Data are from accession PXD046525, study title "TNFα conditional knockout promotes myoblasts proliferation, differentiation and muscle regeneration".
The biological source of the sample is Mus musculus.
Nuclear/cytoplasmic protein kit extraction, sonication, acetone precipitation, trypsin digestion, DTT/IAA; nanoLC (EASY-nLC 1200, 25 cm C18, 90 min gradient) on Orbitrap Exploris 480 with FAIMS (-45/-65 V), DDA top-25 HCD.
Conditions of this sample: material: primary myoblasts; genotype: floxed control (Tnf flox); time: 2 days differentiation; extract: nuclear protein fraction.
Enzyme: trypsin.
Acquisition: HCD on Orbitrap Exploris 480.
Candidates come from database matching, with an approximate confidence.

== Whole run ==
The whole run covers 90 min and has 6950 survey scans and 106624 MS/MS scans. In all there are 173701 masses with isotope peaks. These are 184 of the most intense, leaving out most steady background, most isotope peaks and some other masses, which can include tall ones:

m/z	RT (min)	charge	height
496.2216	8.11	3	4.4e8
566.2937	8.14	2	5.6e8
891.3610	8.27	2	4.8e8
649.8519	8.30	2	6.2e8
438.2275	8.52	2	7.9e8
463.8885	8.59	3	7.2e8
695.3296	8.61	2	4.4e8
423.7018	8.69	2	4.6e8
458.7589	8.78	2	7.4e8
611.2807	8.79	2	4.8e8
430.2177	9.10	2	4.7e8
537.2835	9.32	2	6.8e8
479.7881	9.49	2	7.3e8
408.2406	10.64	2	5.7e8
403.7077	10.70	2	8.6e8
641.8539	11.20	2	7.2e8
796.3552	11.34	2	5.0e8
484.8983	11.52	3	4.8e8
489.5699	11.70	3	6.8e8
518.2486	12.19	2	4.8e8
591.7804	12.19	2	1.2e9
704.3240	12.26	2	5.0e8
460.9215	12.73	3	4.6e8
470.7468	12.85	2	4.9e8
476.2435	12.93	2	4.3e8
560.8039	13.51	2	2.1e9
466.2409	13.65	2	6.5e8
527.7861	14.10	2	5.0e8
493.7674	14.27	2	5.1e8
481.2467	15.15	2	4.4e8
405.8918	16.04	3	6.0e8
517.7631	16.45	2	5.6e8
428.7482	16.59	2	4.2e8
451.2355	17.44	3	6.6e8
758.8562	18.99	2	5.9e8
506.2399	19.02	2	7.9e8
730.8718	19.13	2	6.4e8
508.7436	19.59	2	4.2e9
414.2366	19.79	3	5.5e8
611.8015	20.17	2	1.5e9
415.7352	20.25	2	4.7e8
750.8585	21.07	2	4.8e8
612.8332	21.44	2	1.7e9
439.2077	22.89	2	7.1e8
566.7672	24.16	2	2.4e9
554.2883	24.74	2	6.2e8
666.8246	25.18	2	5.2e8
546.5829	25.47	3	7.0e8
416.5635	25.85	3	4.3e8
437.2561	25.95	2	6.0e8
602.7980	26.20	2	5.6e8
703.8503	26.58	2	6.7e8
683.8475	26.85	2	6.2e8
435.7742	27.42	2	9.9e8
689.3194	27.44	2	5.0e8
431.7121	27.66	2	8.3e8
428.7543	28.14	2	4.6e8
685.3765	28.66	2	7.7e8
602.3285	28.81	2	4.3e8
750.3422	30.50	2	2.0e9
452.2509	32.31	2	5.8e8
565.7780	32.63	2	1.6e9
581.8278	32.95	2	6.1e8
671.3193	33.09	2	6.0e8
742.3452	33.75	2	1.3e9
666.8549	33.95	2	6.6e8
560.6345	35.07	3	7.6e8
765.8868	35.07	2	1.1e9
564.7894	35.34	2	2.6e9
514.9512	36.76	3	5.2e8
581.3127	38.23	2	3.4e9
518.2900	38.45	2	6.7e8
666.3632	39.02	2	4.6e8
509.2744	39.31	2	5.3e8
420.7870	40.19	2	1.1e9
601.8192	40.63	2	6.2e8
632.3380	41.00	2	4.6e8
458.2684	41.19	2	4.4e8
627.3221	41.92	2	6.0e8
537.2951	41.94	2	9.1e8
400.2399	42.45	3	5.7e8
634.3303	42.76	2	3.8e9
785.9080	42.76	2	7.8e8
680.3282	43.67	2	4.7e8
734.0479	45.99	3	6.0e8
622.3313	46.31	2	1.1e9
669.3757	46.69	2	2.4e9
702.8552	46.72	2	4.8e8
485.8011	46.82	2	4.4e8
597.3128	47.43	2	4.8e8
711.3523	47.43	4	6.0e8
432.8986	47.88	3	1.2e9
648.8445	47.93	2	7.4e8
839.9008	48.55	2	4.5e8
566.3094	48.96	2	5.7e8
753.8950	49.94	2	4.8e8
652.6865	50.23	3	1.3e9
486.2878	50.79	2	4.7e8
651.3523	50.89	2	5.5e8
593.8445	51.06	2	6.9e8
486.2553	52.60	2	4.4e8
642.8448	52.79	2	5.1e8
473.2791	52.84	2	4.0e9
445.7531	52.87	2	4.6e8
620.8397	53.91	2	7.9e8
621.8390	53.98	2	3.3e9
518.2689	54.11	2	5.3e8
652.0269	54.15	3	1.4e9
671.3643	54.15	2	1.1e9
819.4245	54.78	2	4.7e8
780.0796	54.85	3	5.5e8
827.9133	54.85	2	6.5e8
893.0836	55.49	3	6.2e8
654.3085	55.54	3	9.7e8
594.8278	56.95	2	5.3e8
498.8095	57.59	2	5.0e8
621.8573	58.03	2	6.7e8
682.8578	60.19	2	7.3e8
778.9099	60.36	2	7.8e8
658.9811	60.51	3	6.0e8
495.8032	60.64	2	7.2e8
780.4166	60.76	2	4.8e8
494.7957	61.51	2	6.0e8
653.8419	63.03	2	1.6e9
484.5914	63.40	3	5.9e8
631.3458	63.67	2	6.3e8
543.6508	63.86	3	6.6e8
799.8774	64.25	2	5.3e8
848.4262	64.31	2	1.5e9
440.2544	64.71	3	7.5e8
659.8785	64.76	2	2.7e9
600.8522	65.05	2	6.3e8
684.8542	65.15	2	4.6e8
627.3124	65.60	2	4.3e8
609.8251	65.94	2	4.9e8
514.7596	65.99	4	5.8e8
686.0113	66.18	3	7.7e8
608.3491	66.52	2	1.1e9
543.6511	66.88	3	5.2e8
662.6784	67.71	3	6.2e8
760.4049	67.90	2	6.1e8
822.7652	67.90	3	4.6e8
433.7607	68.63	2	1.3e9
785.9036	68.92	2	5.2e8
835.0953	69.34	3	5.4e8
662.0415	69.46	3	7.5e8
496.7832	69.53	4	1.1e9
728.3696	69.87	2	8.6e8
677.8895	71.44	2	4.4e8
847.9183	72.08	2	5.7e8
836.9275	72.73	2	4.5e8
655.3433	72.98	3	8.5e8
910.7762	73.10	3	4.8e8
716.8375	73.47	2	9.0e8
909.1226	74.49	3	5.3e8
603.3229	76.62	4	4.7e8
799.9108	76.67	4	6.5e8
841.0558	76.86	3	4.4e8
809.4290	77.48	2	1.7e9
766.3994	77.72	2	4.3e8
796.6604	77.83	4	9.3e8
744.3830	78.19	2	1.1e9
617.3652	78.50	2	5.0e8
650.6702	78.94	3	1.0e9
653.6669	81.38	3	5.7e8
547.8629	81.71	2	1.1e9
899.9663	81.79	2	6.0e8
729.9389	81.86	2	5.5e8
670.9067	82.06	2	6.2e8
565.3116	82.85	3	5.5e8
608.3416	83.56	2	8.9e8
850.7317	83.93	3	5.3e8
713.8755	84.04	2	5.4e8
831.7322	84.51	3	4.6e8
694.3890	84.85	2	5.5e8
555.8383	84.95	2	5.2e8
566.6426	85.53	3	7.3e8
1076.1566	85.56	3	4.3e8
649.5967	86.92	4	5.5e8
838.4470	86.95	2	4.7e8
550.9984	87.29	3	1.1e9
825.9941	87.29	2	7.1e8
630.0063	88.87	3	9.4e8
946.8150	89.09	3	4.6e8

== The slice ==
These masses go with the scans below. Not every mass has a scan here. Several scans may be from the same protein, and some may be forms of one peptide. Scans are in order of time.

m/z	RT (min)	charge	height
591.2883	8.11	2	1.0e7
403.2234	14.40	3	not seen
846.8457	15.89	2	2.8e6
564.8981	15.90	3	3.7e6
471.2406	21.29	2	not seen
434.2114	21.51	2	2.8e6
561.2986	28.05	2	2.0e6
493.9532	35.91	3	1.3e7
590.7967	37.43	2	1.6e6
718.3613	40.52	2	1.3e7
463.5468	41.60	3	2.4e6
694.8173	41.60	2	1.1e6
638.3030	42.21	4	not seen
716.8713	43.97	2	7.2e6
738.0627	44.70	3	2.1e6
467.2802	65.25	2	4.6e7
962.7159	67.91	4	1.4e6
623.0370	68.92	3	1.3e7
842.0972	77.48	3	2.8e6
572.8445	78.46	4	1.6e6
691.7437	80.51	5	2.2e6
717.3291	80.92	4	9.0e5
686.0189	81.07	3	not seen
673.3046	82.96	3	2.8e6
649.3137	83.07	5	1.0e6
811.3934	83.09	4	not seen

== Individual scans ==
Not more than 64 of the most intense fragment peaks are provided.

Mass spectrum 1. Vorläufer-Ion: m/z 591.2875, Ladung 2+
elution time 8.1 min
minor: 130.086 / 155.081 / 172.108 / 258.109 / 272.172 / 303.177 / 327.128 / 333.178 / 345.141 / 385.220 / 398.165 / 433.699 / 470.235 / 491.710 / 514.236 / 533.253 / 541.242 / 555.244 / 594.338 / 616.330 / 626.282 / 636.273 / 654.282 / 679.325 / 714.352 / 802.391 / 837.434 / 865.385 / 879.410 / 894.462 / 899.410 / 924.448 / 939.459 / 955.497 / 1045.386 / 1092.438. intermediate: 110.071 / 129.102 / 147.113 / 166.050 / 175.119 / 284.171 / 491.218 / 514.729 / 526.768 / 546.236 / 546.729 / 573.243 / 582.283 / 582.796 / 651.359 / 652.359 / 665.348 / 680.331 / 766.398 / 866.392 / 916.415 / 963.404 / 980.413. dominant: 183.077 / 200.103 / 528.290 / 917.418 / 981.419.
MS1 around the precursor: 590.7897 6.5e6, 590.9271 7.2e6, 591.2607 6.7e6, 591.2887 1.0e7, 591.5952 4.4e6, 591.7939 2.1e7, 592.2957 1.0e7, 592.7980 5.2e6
Assigned peaks:
m/z 175.119: y1
m/z 528.290: y6
m/z 665.348: y7
m/z 333.178: y7²⁺
m/z 766.398: y8
m/z 837.434: y9
m/z 526.768: y12²⁺
m/z 258.109: b3
m/z 345.141: b4
m/z 654.282: b7
m/z 183.077: b2-H2O
m/z 327.128: b4-H2O
m/z 398.165: b5-H2O
m/z 636.273: b7-H2O
m/z 582.283: p-H2O²⁺
m/z 200.103: internal-AAG
m/z 110.071: H immonium
Best hit: (ac)-SAGSATHPAAGGR
Posterior probability: 0.99
From: KH homology domain-containing protein 4 (Khdc4, Q3TCX3)

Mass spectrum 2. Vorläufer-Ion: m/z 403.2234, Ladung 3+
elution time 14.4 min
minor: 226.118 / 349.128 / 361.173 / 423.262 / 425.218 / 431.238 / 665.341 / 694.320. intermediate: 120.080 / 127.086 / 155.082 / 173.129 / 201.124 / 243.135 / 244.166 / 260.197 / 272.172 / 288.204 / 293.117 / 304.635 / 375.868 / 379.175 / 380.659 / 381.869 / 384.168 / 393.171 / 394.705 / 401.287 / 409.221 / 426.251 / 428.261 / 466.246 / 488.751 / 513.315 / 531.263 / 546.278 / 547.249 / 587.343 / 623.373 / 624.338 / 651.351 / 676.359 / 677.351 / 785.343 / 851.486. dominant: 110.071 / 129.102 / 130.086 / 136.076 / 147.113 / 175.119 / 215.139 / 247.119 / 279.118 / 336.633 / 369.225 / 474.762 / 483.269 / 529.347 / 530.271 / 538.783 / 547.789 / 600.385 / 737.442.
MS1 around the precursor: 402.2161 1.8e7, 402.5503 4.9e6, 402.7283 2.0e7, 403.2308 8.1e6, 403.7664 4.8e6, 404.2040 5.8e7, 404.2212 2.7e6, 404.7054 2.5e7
Assigned peaks:
m/z 175.119: y1
m/z 288.204: y2
m/z 401.287: y3
m/z 529.347: y4
m/z 600.385: y5
m/z 737.442: y6
m/z 369.225: y6²⁺
m/z 851.486: y7
m/z 426.251: y7²⁺
m/z 483.269: y8²⁺
m/z 547.789: y9²⁺
m/z 243.135: b2
m/z 538.783: y9-H2O²⁺
m/z 215.139: a2
m/z 110.071: H immonium
Best hit: LENNHAQLLR
Posterior probability: 0.99
From: Caveolae-associated protein 2 (Cavin2, Q63918)

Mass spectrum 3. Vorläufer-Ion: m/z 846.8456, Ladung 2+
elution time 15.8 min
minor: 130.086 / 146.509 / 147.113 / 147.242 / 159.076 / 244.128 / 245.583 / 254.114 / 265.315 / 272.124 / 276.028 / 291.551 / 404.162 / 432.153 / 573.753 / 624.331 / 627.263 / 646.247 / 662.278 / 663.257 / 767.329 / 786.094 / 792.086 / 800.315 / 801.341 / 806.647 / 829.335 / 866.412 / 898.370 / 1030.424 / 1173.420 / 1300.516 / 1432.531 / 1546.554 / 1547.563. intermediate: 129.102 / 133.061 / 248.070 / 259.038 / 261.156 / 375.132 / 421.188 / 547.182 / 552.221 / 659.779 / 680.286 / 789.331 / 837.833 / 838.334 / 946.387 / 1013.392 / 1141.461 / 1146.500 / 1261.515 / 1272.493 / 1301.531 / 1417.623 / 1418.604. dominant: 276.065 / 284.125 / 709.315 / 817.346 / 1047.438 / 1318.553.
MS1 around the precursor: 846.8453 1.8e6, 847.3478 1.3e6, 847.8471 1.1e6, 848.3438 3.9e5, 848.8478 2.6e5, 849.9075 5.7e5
Assigned peaks:
m/z 147.113: y1
m/z 261.156: y2
m/z 421.188: y3
m/z 552.221: y4
m/z 680.286: y5
m/z 817.346: y6
m/z 946.387: y7
m/z 1047.438: y8
m/z 1146.500: y9
m/z 573.753: y9²⁺
m/z 1261.515: y10
m/z 1318.553: y11
m/z 659.779: y11²⁺
m/z 1417.623: y12
m/z 709.315: y12²⁺
m/z 789.331: y13²⁺
m/z 276.065: b2
m/z 375.132: b3
m/z 432.153: b4
m/z 547.182: b5
m/z 646.247: b6
m/z 1013.392: b9
m/z 1141.461: b10
m/z 1272.493: b11
m/z 1432.531: b12
m/z 1546.554: b13
m/z 129.102: y1-H2O
m/z 130.086: y1-NH3
m/z 244.128: y2-NH3
m/z 404.162: y3-NH3
m/z 663.257: y5-NH3
m/z 800.315: y6-NH3
m/z 1030.424: y8-NH3
m/z 1301.531: y11-NH3
m/z 248.070: a2
m/z 837.833: p-H2O²⁺
m/z 838.334: p-NH3²⁺
m/z 272.124: internal-VGD
m/z 1547.563: b13 M+1
Best hit: DC(cam)VGDVTEHQMC(cam)NK
Posterior probability: 0.99
From: Thrombospondin-2 (Thbs2, Q03350)

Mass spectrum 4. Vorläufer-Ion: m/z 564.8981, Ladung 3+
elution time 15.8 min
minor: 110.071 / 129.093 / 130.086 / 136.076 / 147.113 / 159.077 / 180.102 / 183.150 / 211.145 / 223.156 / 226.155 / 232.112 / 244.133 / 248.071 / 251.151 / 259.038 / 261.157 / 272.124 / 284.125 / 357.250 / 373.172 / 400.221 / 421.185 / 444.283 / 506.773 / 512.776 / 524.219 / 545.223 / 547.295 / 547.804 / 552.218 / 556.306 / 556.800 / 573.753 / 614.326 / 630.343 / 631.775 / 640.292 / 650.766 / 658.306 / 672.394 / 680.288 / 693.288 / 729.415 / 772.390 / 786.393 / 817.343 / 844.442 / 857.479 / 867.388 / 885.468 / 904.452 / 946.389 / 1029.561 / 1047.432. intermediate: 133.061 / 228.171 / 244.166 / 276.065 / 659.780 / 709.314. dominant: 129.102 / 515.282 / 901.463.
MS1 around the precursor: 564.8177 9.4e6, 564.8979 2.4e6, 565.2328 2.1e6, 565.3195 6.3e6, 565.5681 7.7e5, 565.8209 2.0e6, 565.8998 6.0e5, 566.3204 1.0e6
The same neutral mass as scan 3, at another charge and at about the same time. Recurring here: scan 3's y4, y5, y6, y7, y8, y9²⁺, y11²⁺ and y12²⁺.
Assigned peaks:
m/z 147.113: y1
m/z 261.157: y2
m/z 421.185: y3
m/z 552.218: y4
m/z 680.288: y5
m/z 817.343: y6
m/z 946.389: y7
m/z 1047.432: y8
m/z 524.219: y8²⁺
m/z 573.753: y9²⁺
m/z 659.780: y11²⁺
m/z 709.314: y12²⁺
m/z 276.065: b2
m/z 129.102: y1-H2O
m/z 130.086: y1-NH3
m/z 244.133: y2-NH3
m/z 650.766: y11-H2O²⁺
m/z 248.071: a2
m/z 110.071: H immonium
Best hit: DC(cam)VGDVTEHQMC(cam)NK
Posterior probability: 0.99
From: Thrombospondin-2 (Thbs2, Q03350)
Likely co-fragmented peptide: VKGDVDASLPK (2+), giving b2 228.171, y2 244.166, y3 357.250, b4 400.221, y4 444.283, y6 630.343, y7 729.415, y8 844.442, b9 885.468, y9 901.463, y10 1029.561

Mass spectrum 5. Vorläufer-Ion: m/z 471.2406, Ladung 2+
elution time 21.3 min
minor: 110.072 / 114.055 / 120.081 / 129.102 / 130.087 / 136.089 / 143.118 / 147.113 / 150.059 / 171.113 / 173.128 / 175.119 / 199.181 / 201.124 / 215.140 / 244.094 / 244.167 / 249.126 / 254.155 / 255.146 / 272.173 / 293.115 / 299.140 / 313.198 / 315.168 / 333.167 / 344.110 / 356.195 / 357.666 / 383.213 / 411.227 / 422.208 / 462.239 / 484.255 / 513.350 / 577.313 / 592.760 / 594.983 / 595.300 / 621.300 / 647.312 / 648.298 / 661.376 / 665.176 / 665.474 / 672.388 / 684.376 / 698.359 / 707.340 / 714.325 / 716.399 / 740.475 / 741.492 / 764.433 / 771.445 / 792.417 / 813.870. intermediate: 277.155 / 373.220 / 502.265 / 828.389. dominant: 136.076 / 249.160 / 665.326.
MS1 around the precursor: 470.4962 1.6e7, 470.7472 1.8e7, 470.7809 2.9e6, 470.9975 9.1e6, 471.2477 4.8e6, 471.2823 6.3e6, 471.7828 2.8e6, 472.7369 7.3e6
Assigned peaks:
m/z 175.119: y1
m/z 272.173: y2
m/z 373.220: y3
m/z 502.265: y4
m/z 665.326: y5
m/z 333.167: y5²⁺
m/z 828.389: y6
m/z 277.155: b2
m/z 255.146: y2-NH3
m/z 356.195: y3-NH3
m/z 484.255: y4-H2O
m/z 647.312: y5-H2O
m/z 648.298: y5-NH3
m/z 422.208: b3-H2O
m/z 249.160: a2
m/z 462.239: p-H2O²⁺
m/z 293.115: internal-YE
m/z 136.076: Y immonium
Best hit: LYYETPR
Posterior probability: 0.99
From: Zinc finger TRAF-type-containing protein 1 (Zftraf1, P0DW87)

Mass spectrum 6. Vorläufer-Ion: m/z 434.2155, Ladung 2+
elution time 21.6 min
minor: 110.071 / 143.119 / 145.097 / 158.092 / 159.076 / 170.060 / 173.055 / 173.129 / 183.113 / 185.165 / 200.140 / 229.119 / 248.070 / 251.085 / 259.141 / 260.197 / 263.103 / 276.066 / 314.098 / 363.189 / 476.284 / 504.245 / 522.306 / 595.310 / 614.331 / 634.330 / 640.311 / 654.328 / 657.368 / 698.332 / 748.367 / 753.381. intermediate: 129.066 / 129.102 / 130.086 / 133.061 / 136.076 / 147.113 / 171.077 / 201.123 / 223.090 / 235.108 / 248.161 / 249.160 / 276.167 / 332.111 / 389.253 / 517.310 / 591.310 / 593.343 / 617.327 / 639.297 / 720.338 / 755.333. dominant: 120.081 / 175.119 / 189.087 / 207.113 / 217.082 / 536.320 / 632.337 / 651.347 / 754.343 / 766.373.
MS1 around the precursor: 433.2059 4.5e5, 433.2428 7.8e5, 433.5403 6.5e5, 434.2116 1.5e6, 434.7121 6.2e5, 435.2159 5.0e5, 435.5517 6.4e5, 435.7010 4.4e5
Assigned peaks:
m/z 175.119: y1
m/z 276.167: y2
m/z 389.253: y3
m/z 536.320: y4
m/z 651.347: y5
m/z 766.373: y6
m/z 217.082: b2
m/z 332.111: b3
m/z 158.092: y1-NH3
m/z 259.141: y2-NH3
m/z 748.367: y6-H2O
m/z 314.098: b3-H2O
m/z 189.087: a2
m/z 235.108: internal-DF-CO
m/z 263.103: internal-DF
m/z 120.081: F immonium
Best hit: TDDFITR
Posterior probability: 0.99
From: Zinc finger TRAF-type-containing protein 1 (Zftraf1, P0DW87)

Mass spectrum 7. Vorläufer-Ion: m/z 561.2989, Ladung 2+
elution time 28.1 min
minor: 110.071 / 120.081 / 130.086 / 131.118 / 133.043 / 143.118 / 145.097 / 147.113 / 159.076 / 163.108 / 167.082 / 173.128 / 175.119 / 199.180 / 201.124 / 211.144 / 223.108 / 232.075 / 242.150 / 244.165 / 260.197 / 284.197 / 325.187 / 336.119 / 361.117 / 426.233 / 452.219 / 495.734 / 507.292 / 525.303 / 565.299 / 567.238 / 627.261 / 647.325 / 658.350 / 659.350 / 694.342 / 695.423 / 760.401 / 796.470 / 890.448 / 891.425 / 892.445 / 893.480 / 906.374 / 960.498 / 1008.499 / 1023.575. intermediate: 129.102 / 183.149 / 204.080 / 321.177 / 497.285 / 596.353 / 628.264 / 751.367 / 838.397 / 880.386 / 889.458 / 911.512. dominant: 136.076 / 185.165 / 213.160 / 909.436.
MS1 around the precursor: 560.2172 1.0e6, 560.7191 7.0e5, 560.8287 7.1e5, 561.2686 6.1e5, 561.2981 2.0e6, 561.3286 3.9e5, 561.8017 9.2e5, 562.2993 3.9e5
Assigned peaks:
m/z 175.119: y1
m/z 751.367: y5
m/z 838.397: y6
m/z 909.436: y7
m/z 1008.499: y8
m/z 213.160: b2
m/z 284.197: b3
m/z 659.350: b6
m/z 891.425: y7-H2O
m/z 321.177: b6-H2O²⁺
m/z 185.165: a2
m/z 159.076: internal-AS
m/z 133.043: C(cam) immonium
Best hit: LVASC(cam)KC(cam)KR
Posterior probability: 0.90
From: Sclerostin (Sost, Q99P68)

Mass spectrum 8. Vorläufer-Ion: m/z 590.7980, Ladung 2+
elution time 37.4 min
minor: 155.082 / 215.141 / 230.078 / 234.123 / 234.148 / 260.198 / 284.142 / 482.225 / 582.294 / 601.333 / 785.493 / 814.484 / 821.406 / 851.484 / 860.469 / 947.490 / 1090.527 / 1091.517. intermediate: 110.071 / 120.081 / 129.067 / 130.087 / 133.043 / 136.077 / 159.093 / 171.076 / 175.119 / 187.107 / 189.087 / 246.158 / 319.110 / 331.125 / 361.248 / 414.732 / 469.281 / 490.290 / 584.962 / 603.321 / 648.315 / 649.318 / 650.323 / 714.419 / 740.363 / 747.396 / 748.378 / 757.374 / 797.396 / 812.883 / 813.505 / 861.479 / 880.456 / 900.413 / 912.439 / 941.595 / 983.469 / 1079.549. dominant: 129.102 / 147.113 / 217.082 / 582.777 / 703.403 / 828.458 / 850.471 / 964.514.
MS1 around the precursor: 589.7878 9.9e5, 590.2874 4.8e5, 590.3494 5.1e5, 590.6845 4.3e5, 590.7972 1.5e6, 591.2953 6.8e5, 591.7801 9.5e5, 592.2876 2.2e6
Assigned peaks:
m/z 147.113: y1
m/z 260.198: y2
m/z 361.248: y3
m/z 490.290: y4
m/z 703.403: y6
m/z 850.471: y7
m/z 964.514: y8
m/z 1079.549: y9
m/z 217.082: b2
m/z 331.125: b3
m/z 129.102: y1-H2O
m/z 130.087: y1-NH3
m/z 947.490: y8-NH3
m/z 189.087: a2
m/z 582.294: p-NH3²⁺
m/z 120.081: F immonium
Best hit: TN(deam)NFNVETLK
Posterior probability: 0.98
From: Glycogen [starch] synthase, muscle (Gys1, Q9Z1E4) (or a close relative)

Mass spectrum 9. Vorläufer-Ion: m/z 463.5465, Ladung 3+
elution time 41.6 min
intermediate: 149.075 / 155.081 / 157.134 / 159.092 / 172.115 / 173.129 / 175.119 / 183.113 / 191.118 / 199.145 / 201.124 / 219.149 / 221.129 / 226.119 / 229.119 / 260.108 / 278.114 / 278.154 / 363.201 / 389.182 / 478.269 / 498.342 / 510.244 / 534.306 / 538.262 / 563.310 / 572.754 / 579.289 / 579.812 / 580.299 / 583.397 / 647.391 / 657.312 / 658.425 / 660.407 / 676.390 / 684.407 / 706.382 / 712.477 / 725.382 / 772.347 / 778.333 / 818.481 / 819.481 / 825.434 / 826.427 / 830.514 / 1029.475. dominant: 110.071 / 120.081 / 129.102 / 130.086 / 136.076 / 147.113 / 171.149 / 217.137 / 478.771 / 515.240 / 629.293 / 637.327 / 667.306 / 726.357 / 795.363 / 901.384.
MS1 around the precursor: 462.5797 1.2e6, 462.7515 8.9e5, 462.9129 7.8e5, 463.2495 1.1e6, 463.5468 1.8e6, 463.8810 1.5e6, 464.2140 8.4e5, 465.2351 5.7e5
Assigned peaks:
m/z 147.113: y1
m/z 278.154: y2
m/z 510.244: y4
m/z 657.312: y5
m/z 772.347: y6
m/z 901.384: y7
m/z 1029.475: y8
m/z 515.240: y8²⁺
m/z 572.754: y9²⁺
m/z 629.293: y10²⁺
m/z 129.102: y1-H2O
m/z 130.086: y1-NH3
m/z 217.137: a2
m/z 120.081: F immonium
Best hit: MLDKEDFTMMK
Posterior probability: 0.99
From: Glycogen [starch] synthase, muscle (Gys1, Q9Z1E4)

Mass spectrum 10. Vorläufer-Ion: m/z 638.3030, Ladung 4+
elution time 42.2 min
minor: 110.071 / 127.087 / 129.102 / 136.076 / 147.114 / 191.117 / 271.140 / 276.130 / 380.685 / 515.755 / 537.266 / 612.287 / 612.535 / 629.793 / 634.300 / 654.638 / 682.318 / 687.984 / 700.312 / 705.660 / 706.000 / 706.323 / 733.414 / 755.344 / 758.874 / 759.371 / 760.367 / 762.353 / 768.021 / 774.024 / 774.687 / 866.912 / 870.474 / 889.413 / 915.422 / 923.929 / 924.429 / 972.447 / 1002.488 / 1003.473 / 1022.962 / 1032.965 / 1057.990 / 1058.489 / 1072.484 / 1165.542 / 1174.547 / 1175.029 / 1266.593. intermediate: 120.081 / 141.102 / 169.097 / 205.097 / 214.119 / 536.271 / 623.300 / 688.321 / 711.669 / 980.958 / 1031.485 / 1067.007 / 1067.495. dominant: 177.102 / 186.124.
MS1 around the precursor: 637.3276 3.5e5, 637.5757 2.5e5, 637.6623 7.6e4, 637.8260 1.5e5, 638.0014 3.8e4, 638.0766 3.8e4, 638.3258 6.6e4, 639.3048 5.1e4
Assigned peaks:
m/z 147.114: y1
m/z 536.271: y4
m/z 623.300: y5
m/z 760.367: y6
m/z 380.685: y6²⁺
m/z 889.413: y7
m/z 1002.488: y8
m/z 1165.542: y9
m/z 1266.593: y10
m/z 758.874: y12²⁺
m/z 866.912: y14²⁺
m/z 923.929: y15²⁺
m/z 980.958: y16²⁺
m/z 1031.485: y17²⁺
m/z 687.984: y17³⁺
m/z 1067.007: y18²⁺
m/z 711.669: y18³⁺
m/z 214.119: b2
m/z 271.140: b3
m/z 129.102: y1-H2O
m/z 915.422: y15-NH3²⁺
m/z 972.447: y16-NH3²⁺
m/z 1022.962: y17-NH3²⁺
m/z 1057.990: y18-H2O²⁺
m/z 1058.489: y18-NH3²⁺
m/z 634.300: b12-NH3²⁺
m/z 186.124: a2
m/z 177.102: internal-GF-CO
m/z 205.097: internal-GF
m/z 110.071: H immonium
m/z 120.081: F immonium
m/z 136.076: Y immonium
m/z 688.321: y17³⁺ M+1
m/z 759.371: y12²⁺ M+1
m/z 924.429: y15²⁺ M+1
Best hit: NVGFATNNSEHITYLEHSPYEK
Posterior probability: 0.99
From: Cell division cycle 5-like protein (Cdc5l, Q6A068)

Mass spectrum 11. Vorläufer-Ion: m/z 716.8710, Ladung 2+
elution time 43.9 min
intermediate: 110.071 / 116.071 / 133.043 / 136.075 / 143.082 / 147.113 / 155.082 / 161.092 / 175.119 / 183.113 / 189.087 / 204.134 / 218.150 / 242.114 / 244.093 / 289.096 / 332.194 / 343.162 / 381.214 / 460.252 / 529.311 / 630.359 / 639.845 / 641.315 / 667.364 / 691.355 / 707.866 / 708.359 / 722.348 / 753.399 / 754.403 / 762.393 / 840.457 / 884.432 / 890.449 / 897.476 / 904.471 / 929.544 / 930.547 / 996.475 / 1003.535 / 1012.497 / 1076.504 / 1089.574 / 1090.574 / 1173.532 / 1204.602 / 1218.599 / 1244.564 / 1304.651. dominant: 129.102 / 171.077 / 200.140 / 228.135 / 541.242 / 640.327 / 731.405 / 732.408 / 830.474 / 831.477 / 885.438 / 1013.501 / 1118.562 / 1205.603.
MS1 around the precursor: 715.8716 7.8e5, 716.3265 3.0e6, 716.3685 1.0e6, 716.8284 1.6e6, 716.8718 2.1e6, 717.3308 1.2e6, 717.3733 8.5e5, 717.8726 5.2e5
Assigned peaks:
m/z 175.119: y1
m/z 691.355: y6
m/z 762.393: y7
m/z 890.449: y8
m/z 1003.535: y9
m/z 1118.562: y10
m/z 1304.651: y11
m/z 707.866: p-H2O²⁺
m/z 708.359: p-NH3²⁺
m/z 133.043: C(cam) immonium
Best hit: KWDLQAASVVC(cam)R
Posterior probability: 0.90
From: Lysyl oxidase homolog 3 (Loxl3, Q9Z175)
Likely co-fragmented peptide: NLDC(cam)VVTGLQQGK (2+), giving y1 147.113, y2 204.134, b2 228.135, y3 332.194, b3 343.162, y4 460.252, y6 630.359, y7 731.405, y8 830.474, y9 929.544, y10 1089.574, y11 1204.602

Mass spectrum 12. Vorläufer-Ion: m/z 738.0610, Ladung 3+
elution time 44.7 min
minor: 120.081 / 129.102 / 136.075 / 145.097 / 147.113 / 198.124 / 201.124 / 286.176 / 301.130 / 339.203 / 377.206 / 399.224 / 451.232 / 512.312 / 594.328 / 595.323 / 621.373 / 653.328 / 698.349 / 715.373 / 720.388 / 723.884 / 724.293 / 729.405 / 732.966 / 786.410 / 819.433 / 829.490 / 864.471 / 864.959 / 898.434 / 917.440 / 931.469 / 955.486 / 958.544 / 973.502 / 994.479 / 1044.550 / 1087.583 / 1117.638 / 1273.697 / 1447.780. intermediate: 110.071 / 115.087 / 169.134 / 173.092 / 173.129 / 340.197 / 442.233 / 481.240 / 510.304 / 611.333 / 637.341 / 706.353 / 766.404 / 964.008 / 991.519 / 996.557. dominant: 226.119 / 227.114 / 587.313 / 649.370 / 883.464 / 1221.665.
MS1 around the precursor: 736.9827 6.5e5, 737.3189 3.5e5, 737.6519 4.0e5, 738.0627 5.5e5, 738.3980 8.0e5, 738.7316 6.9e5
Assigned peaks:
m/z 147.113: y1
m/z 587.313: y5
m/z 715.373: y6
m/z 786.410: y7
m/z 883.464: y8
m/z 442.233: y8²⁺
m/z 996.557: y9
m/z 1221.665: y11
m/z 611.333: y11²⁺
m/z 723.884: y13²⁺
m/z 864.959: y16²⁺
m/z 964.008: y18²⁺
m/z 173.092: b2
m/z 286.176: b3
m/z 766.404: b8
m/z 991.519: b10
m/z 129.102: y1-H2O
m/z 698.349: y6-NH3
m/z 955.486: y18-NH3²⁺
m/z 973.502: b10-H2O
m/z 145.097: a2
m/z 198.124: internal-PQ-CO
m/z 226.119: internal-PQ
m/z 339.203: internal-PQL
m/z 451.232: internal-PQPQ
m/z 481.240: internal-PTGPQ
Best hit: TALPTGPQPQPQLPAQPQSQK
Posterior probability: 0.99
From: KH homology domain-containing protein 4 (Khdc4, Q3TCX3)

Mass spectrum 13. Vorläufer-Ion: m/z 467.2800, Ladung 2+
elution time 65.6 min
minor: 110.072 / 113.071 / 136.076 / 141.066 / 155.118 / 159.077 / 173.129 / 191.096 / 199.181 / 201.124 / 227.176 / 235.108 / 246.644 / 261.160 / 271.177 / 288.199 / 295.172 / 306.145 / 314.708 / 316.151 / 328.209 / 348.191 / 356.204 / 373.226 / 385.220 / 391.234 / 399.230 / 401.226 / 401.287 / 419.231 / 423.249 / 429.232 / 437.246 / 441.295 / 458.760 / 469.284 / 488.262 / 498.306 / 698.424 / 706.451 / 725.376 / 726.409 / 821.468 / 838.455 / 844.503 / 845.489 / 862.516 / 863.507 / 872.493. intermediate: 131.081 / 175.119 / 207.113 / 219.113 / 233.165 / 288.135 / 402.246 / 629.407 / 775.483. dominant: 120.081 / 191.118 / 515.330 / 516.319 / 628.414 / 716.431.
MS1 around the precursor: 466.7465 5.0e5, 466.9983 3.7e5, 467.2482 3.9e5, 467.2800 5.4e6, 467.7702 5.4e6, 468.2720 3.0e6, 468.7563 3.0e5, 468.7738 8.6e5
Assigned peaks:
m/z 175.119: y1
m/z 288.199: y2
m/z 402.246: y3
m/z 515.330: y4
m/z 628.414: y5
m/z 314.708: y5²⁺
m/z 775.483: y6
m/z 862.516: y7
m/z 159.077: b2
m/z 306.145: b3
m/z 419.231: b4
m/z 271.177: y2-NH3
m/z 385.220: y3-NH3
m/z 498.306: y4-NH3
m/z 844.503: y7-H2O
m/z 845.489: y7-NH3
m/z 423.249: y7-NH3²⁺
m/z 141.066: b2-H2O
m/z 288.135: b3-H2O
m/z 131.081: a2
m/z 391.234: a4
m/z 199.181: internal-LL-CO
m/z 207.113: internal-SF-CO
m/z 227.176: internal-LL
m/z 233.165: internal-FL-CO
m/z 235.108: internal-SF
m/z 261.160: internal-FL
m/z 348.191: internal-SFL
m/z 120.081: F immonium
Best hit: ASFLLNLR
Posterior probability: 0.99
From: Unconventional myosin-Ic (Myo1c, Q9WTI7)

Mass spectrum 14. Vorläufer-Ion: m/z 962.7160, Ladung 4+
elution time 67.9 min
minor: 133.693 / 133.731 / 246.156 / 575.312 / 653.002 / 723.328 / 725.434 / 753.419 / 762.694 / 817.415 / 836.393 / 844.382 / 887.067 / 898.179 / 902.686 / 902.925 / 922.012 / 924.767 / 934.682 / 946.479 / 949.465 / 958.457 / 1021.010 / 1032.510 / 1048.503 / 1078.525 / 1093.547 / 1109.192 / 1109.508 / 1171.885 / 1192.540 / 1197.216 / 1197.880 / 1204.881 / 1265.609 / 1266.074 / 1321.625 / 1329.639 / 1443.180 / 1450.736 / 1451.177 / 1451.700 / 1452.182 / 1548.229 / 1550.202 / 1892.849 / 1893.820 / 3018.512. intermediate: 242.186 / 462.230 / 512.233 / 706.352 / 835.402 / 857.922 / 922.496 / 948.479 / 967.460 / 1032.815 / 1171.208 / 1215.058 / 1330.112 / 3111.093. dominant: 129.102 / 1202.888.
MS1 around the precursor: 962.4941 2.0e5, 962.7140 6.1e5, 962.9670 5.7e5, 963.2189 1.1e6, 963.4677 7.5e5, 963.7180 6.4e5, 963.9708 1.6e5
Assigned peaks:
m/z 246.156: y2
m/z 462.230: y4
m/z 575.312: y5
m/z 706.352: y6
m/z 835.402: y7
m/z 948.479: y8
m/z 1192.540: y10
m/z 1892.849: y16
m/z 1215.058: y21²⁺
m/z 1329.639: y23²⁺
m/z 1548.229: y27²⁺
m/z 1202.888: y32³⁺
m/z 242.186: b2
m/z 753.419: b7
m/z 967.460: b26³⁺
m/z 958.457: p-NH3⁴⁺
m/z 512.233: internal-PGEID
Best hit: LKPGEIDPNPETKPARPDPIDMDEDELEMLSEAR
Posterior probability: 0.90
From: Cell division cycle 5-like protein (Cdc5l, Q6A068)

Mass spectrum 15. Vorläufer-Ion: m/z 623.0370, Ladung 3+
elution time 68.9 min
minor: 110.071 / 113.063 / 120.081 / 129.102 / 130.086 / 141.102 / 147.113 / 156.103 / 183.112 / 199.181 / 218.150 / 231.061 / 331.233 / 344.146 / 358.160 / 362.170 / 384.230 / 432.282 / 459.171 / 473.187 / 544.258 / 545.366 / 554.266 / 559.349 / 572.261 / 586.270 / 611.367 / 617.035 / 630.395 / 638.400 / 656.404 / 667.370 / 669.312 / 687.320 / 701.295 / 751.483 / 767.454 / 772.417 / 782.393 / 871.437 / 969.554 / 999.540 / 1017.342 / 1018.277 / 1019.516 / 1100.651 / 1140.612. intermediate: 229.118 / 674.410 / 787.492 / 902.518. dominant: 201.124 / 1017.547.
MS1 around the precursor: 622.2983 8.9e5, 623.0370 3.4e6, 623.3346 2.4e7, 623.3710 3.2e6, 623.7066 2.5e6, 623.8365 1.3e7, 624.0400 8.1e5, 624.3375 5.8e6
Assigned peaks:
m/z 630.395: y6
m/z 767.454: y7
m/z 384.230: y7²⁺
m/z 969.554: y9
m/z 638.400: b6
m/z 751.483: b7
m/z 1100.651: b10
m/z 617.035: p-H2O³⁺
m/z 110.071: H immonium
m/z 120.081: F immonium
Best hit: RLPVATIFTTHATLLGR
Posterior probability: 0.90
From: Glycogen [starch] synthase, muscle (Gys1, Q9Z1E4)
Likely co-fragmented peptide: DIDDLELTLAK (2+), giving y1 147.113, y2 218.150, b2 229.118, y3 331.233, b3 344.146, y4 432.282, b4 459.171, y5 545.366, b5 572.261, y6 674.410, y7 787.492, y8 902.518, y9 1017.547

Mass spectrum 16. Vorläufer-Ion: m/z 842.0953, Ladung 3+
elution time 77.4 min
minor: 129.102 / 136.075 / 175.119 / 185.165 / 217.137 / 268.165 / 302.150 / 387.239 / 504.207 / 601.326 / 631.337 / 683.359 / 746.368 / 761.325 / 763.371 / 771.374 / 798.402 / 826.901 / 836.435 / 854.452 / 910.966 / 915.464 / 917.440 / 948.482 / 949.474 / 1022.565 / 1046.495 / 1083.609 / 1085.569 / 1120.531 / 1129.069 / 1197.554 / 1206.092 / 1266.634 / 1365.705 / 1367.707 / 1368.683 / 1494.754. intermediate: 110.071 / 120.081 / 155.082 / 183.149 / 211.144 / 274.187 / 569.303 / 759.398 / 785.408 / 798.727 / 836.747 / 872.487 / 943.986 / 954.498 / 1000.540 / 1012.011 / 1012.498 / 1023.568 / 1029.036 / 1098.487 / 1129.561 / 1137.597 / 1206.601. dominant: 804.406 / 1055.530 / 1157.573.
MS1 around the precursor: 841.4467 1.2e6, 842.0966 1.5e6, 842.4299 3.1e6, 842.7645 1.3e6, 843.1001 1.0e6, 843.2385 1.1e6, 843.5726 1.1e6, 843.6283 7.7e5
Assigned peaks:
m/z 175.119: y1
m/z 274.187: y2
m/z 631.337: y5
m/z 759.398: y6
m/z 872.487: y7
m/z 1000.540: y8
m/z 1137.597: y9
m/z 569.303: y9²⁺
m/z 1266.634: y10
m/z 1365.705: y11
m/z 683.359: y11²⁺
m/z 1494.754: y12
m/z 910.966: y15²⁺
m/z 954.498: y16²⁺
m/z 1012.011: y17²⁺
m/z 1055.530: y18²⁺
m/z 1129.069: y19²⁺
m/z 1157.573: y20²⁺
m/z 1206.092: y21²⁺
m/z 211.144: b2
m/z 268.165: b3
m/z 917.440: b9
m/z 826.901: b15²⁺
m/z 1120.531: y19-NH3²⁺
m/z 1012.498: b10-H2O
m/z 183.149: a2
m/z 836.435: p-NH3³⁺
m/z 155.082: internal-PG
m/z 302.150: internal-PGF
m/z 504.207: internal-PGFSD
m/z 110.071: H immonium
m/z 120.081: F immonium
m/z 1129.561: y19²⁺ M+1
m/z 1206.601: y21²⁺ M+1
Best hit: LPGFSDSNVIEVEHQLQVEEVR
Posterior probability: 0.99
From: Lysyl oxidase homolog 3 (Loxl3, Q9Z175)

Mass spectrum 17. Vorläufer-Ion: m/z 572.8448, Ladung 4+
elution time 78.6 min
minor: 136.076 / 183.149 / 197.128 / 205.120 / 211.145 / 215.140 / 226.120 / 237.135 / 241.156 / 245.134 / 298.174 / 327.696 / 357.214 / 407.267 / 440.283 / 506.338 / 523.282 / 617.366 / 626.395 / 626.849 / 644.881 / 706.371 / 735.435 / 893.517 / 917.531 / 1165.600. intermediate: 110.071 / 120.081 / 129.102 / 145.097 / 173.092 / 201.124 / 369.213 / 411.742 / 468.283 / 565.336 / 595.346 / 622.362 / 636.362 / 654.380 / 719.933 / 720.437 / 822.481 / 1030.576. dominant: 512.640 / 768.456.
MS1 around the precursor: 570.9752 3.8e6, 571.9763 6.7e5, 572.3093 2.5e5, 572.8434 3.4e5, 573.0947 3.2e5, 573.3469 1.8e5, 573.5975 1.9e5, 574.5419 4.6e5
Assigned peaks:
m/z 822.481: y7
m/z 411.742: y7²⁺
m/z 893.517: y8
m/z 1030.576: y9
m/z 719.933: y13²⁺
m/z 768.456: y14²⁺
m/z 512.640: y14³⁺
m/z 173.092: b2
m/z 654.380: b7
m/z 129.102: y1-H2O
m/z 735.435: b8-H2O
m/z 145.097: a2
m/z 183.149: internal-LP-CO
m/z 197.128: internal-VP
m/z 201.124: internal-SI
m/z 211.145: internal-LP
m/z 226.120: internal-PQ
m/z 237.135: internal-VH
m/z 298.174: internal-LPS
m/z 369.213: internal-ALPS
m/z 407.267: internal-PPVL
m/z 468.283: internal-PSIAV
m/z 565.336: internal-PSIAVP
m/z 110.071: H immonium
m/z 720.437: y13²⁺ M+1
Best hit: TALPSIAVPPVLVHAPQIHVTK
Posterior probability: 0.90
From: Rho GTPase-activating protein 29 (Arhgap29, Q8CGF1)

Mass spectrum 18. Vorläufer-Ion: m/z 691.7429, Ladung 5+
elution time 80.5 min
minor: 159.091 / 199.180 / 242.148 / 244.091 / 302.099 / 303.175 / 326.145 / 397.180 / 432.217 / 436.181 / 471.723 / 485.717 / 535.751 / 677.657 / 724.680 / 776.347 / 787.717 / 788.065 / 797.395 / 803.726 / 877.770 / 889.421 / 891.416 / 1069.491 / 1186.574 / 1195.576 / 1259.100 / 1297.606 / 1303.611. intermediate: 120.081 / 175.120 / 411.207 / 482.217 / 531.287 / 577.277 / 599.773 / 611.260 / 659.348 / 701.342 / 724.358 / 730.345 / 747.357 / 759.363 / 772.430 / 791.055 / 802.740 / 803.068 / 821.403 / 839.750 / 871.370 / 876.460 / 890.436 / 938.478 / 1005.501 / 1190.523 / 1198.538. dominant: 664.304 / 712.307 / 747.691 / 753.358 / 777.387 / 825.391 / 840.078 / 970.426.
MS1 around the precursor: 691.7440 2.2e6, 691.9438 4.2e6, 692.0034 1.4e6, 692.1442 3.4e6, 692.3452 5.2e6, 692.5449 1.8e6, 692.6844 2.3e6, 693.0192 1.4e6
Assigned peaks:
m/z 175.120: y1
m/z 482.217: y3
m/z 611.260: y4
m/z 712.307: y5
m/z 825.391: y6
m/z 938.478: y7
m/z 777.387: y20³⁺
m/z 326.145: b3
m/z 397.180: b4
m/z 677.657: b18³⁺
m/z 701.342: b19³⁺
m/z 730.345: b20³⁺
m/z 759.363: b21³⁺
m/z 1259.100: b23²⁺
m/z 839.750: b23³⁺
m/z 1186.574: b22-NH3²⁺
m/z 120.081: F immonium
m/z 840.078: b23³⁺ M+1
Best hit: STHAVELAC(cam)RDPSQVEHLASSLQLITEC(cam)FR
Posterior probability: 0.90
From: Ataxin-10 (Atxn10, P28658)

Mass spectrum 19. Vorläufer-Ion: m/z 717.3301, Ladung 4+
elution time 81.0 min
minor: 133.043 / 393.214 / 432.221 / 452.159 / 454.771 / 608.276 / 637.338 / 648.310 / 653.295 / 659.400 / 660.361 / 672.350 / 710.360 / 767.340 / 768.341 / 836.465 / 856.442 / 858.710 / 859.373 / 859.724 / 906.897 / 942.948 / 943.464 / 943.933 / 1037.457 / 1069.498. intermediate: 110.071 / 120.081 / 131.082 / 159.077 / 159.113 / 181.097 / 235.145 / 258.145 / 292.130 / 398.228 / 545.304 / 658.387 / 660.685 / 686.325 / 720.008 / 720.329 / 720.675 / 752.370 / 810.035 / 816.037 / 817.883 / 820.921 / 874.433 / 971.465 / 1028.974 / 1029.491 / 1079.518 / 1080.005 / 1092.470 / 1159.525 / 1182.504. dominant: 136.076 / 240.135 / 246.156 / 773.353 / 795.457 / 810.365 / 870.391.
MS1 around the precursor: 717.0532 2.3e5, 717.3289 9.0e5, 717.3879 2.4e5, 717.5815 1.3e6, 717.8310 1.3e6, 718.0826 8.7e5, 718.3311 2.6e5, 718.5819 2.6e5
Assigned peaks:
m/z 246.156: y2
m/z 181.097: y3²⁺
m/z 432.221: y4
m/z 545.304: y5
m/z 658.387: y6
m/z 795.457: y7
m/z 398.228: y7²⁺
m/z 454.771: y8²⁺
m/z 672.350: y12²⁺
m/z 752.370: y13²⁺
m/z 817.883: y14²⁺
m/z 874.433: y15²⁺
m/z 942.948: y16²⁺
m/z 971.465: y17²⁺
m/z 1028.974: y18²⁺
m/z 686.325: y18³⁺
m/z 1079.518: y19²⁺
m/z 720.008: y19³⁺
m/z 1159.525: y20²⁺
m/z 773.353: y20³⁺
m/z 816.037: y21³⁺
m/z 870.391: y22³⁺
m/z 159.077: b2
m/z 258.145: b3
m/z 240.135: b3-H2O
m/z 131.082: a2
m/z 292.130: internal-YQ
m/z 452.159: internal-YQC(cam)
m/z 110.071: H immonium
m/z 120.081: F immonium
m/z 133.043: C(cam) immonium
m/z 136.076: Y immonium
Best hit: ASVYQC(cam)TN(deam)GHLMC(cam)AGC(cam)FIHLLADAR
Posterior probability: 0.98
From: Zinc finger TRAF-type-containing protein 1 (Zftraf1, P0DW87)

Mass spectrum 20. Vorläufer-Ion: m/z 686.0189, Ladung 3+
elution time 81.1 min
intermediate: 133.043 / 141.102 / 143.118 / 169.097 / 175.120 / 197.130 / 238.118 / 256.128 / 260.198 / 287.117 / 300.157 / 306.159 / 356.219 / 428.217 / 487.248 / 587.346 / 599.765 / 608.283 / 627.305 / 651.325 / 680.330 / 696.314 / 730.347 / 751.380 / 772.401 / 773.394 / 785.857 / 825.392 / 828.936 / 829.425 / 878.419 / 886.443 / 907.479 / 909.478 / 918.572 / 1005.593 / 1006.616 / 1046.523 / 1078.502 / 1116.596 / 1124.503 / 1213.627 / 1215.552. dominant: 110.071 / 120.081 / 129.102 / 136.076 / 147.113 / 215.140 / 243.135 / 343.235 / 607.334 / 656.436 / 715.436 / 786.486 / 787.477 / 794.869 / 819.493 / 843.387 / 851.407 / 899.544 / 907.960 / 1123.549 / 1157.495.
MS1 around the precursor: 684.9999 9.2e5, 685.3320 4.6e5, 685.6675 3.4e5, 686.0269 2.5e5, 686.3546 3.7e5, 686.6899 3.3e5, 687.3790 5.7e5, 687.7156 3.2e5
Assigned peaks:
m/z 147.113: y1
m/z 260.198: y2
m/z 715.436: y6
m/z 786.486: y7
m/z 899.544: y8
m/z 1116.596: y10
m/z 607.334: y11²⁺
m/z 696.314: b6
m/z 843.387: b7
m/z 1157.495: b10
m/z 129.102: y1-H2O
m/z 751.380: y14-NH3²⁺
m/z 825.392: b7-H2O
m/z 300.157: internal-LAD
m/z 428.217: internal-LADQ
m/z 120.081: F immonium
m/z 133.043: C(cam) immonium
Best hit: KFMMGTFPGC(cam)LADQIVLK
Posterior probability: 0.90
From: Small ribosomal subunit protein uS3m (Mrps24, Q9CQV5)

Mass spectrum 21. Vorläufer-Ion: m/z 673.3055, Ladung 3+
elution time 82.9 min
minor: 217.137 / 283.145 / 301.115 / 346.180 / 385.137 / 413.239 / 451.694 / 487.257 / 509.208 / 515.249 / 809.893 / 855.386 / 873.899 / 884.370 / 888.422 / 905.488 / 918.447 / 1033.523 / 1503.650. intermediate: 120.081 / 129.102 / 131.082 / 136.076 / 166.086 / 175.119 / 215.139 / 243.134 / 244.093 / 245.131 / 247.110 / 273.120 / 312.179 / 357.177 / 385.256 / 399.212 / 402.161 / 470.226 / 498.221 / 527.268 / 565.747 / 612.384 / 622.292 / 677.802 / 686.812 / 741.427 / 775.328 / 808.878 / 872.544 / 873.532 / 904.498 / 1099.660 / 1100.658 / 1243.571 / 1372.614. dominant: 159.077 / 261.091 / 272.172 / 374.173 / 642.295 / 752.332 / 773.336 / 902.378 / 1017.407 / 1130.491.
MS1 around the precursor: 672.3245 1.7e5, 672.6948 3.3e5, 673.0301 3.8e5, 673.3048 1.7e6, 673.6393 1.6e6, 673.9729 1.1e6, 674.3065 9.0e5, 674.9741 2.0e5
Assigned peaks:
m/z 175.119: y1
m/z 312.179: y2
m/z 399.212: y3
m/z 527.268: y4
m/z 642.295: y5
m/z 773.336: y6
m/z 902.378: y7
m/z 451.694: y7²⁺
m/z 1017.407: y8
m/z 509.208: y8²⁺
m/z 1130.491: y9
m/z 565.747: y9²⁺
m/z 1243.571: y10
m/z 622.292: y10²⁺
m/z 1372.614: y11
m/z 686.812: y11²⁺
m/z 1503.650: y12
m/z 752.332: y12²⁺
m/z 808.878: y13²⁺
m/z 159.077: b2
m/z 273.120: b3
m/z 402.161: b4
m/z 515.249: b5
m/z 775.328: b7
m/z 888.422: b8
m/z 884.370: y7-H2O
m/z 677.802: y11-H2O²⁺
m/z 385.137: b4-NH3
m/z 498.221: b5-NH3
m/z 131.082: a2
m/z 215.139: internal-EL-CO
m/z 217.137: internal-LM-CO
m/z 243.134: internal-EL
m/z 244.093: internal-NE
m/z 245.131: internal-LM
m/z 261.091: internal-ME
m/z 301.115: internal-GNE
m/z 357.177: internal-NEL
m/z 374.173: internal-ELM
m/z 487.257: internal-LMEI
Best hit: TGNELMEILDEMDQSHR
Posterior probability: 0.99
From: Zinc finger TRAF-type-containing protein 1 (Zftraf1, P0DW87)

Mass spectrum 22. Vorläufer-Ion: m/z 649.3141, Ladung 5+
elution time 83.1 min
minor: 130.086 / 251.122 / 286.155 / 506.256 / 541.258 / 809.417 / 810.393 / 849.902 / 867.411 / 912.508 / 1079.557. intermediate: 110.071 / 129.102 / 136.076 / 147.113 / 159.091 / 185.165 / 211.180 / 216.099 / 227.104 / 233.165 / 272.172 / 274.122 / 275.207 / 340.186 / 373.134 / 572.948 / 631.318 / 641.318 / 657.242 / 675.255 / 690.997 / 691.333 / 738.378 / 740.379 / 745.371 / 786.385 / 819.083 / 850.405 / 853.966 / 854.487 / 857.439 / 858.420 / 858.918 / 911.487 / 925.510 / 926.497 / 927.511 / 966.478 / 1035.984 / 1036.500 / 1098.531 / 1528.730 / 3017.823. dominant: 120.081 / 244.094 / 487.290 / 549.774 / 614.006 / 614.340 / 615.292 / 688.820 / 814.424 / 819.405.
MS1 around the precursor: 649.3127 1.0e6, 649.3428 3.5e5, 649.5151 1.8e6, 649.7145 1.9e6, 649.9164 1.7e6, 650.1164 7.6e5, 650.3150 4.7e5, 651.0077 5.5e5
Assigned peaks:
m/z 147.113: y1
m/z 275.207: y2
m/z 487.290: y4
m/z 738.378: y6
m/z 506.256: y8²⁺
m/z 1098.531: y9
m/z 549.774: y9²⁺
m/z 615.292: y10²⁺
m/z 688.820: y11²⁺
m/z 745.371: y12²⁺
m/z 858.420: y14²⁺
m/z 1035.984: y17²⁺
m/z 690.997: y17³⁺
m/z 819.083: y20³⁺
m/z 244.094: b2
m/z 373.134: b3
m/z 675.255: b6
m/z 129.102: y1-H2O
m/z 130.086: y1-NH3
m/z 541.258: y9-NH3²⁺
m/z 849.902: y14-NH3²⁺
m/z 657.242: b6-H2O
m/z 216.099: a2
m/z 227.104: internal-PE
m/z 274.122: internal-C(cam)L
m/z 286.155: internal-VW
m/z 340.186: internal-PEL
m/z 110.071: H immonium
m/z 120.081: F immonium
m/z 159.091: W immonium
m/z 691.333: y17³⁺ M+1
m/z 850.405: y14-NH3²⁺ M+1
m/z 858.918: y14²⁺ M+1
Best hit: NEESQSIVWVHAFPELFMSC(cam)LNHPDKK
Posterior probability: 0.99
From: Ataxin-10 (Atxn10, P28658)

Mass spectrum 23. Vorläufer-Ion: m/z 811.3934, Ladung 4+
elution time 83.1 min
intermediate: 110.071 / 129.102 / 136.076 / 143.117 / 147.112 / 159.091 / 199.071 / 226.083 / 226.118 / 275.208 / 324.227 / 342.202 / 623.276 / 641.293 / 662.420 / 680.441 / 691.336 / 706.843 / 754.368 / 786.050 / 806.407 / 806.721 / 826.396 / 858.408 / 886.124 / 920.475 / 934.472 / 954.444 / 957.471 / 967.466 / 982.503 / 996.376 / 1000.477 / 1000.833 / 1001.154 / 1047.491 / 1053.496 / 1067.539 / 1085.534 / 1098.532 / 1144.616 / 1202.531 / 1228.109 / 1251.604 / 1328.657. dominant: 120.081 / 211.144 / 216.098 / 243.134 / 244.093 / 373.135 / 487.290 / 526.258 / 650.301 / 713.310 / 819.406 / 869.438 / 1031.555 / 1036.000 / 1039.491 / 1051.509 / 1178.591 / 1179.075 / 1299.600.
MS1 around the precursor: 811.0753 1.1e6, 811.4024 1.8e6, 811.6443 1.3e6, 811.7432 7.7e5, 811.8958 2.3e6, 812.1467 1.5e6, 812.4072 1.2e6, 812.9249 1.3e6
The same neutral mass as scan 22, at another charge and at about the same time. Recurring here: that scan's b2, b3, y1, y2, y4, y9, y14²⁺ and y17²⁺.
Assigned peaks:
m/z 147.112: y1
m/z 275.208: y2
m/z 487.290: y4
m/z 1098.532: y9
m/z 858.408: y14²⁺
m/z 967.466: y16²⁺
m/z 1036.000: y17²⁺
m/z 1085.534: y18²⁺
m/z 1178.591: y19²⁺
m/z 786.050: y19³⁺
m/z 1228.109: y20²⁺
m/z 957.471: y24³⁺
m/z 1000.477: y25³⁺
m/z 244.093: b2
m/z 373.135: b3
m/z 129.102: y1-H2O
m/z 226.083: b2-H2O
m/z 216.098: a2
m/z 110.071: H immonium
m/z 120.081: F immonium
m/z 159.091: W immonium
Best hit: NEESQSIVWVHAFPELFMSC(cam)LNHPDKK
Posterior probability: 0.90
From: Ataxin-10 (Atxn10, P28658)

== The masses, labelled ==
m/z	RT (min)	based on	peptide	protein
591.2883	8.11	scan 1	(ac)-SAGSATHPAAGGR	Khdc4
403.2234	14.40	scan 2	LENNHAQLLR	Cavin2
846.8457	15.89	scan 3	DC(cam)VGDVTEHQMC(cam)NK	Thbs2
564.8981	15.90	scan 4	DC(cam)VGDVTEHQMC(cam)NK	Thbs2
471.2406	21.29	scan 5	LYYETPR	Zftraf1
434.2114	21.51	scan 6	TDDFITR	Zftraf1
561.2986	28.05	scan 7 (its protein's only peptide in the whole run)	LVASC(cam)KC(cam)KR	Sost (rests on one peptide)
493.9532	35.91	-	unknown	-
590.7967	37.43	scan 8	TN(deam)NFNVETLK	Gys1 (or a close relative)
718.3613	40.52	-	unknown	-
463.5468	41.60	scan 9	MLDKEDFTMMK	Gys1
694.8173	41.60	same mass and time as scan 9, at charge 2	MLDKEDFTMMK	Gys1
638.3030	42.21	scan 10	NVGFATNNSEHITYLEHSPYEK	Cdc5l
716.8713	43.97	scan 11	KWDLQAASVVC(cam)R	Loxl3
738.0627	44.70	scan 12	TALPTGPQPQPQLPAQPQSQK	Khdc4
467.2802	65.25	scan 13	ASFLLNLR	Myo1c
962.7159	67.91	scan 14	LKPGEIDPNPETKPARPDPIDMDEDELEMLSEAR	Cdc5l
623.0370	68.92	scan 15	RLPVATIFTTHATLLGR	Gys1
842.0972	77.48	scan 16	LPGFSDSNVIEVEHQLQVEEVR	Loxl3
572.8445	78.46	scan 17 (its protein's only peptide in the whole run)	TALPSIAVPPVLVHAPQIHVTK	Arhgap29 (rests on one peptide)
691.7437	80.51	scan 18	STHAVELAC(cam)RDPSQVEHLASSLQLITEC(cam)FR	Atxn10
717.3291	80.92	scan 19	ASVYQC(cam)TN(deam)GHLMC(cam)AGC(cam)FIHLLADAR	Zftraf1
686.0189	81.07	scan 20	KFMMGTFPGC(cam)LADQIVLK	Mrps24
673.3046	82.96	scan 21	TGNELMEILDEMDQSHR	Zftraf1
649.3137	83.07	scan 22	NEESQSIVWVHAFPELFMSC(cam)LNHPDKK	Atxn10
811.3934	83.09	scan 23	NEESQSIVWVHAFPELFMSC(cam)LNHPDKK	Atxn10

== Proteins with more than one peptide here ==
- Scans 1 and 12: 2 peptides of KH homology domain-containing protein 4 (Khdc4, Q3TCX3). These scans cover residues 2-14 and 439-459 of its 612 residues.
- Scans 5, 6, 19 and 21: 4 peptides of Zinc finger TRAF-type-containing protein 1 (Zftraf1, P0DW87). These scans cover residues 115-139, 232-248 and 278-291 of its 399 residues.
- Scans 8, 9 and 15: 3 peptides of Glycogen [starch] synthase, muscle (Gys1, Q9Z1E4). These scans cover residues 195-211, 372-381 and 419-429 of its 738 residues. 1 of the peptides could also come from a close relative.
- Scans 10 and 14: 2 peptides of Cell division cycle 5-like protein (Cdc5l, Q6A068). These scans cover residues 123-156 and 602-623 of its 802 residues.
- Scans 11 and 16: 2 peptides of Lysyl oxidase homolog 3 (Loxl3, Q9Z175). These scans cover residues 150-171 and 336-347 of its 754 residues.
- Scans 18, 22 and 23: 2 peptides of Ataxin-10 (Atxn10, P28658). These scans cover residues 57-86 and 146-172 of its 475 residues.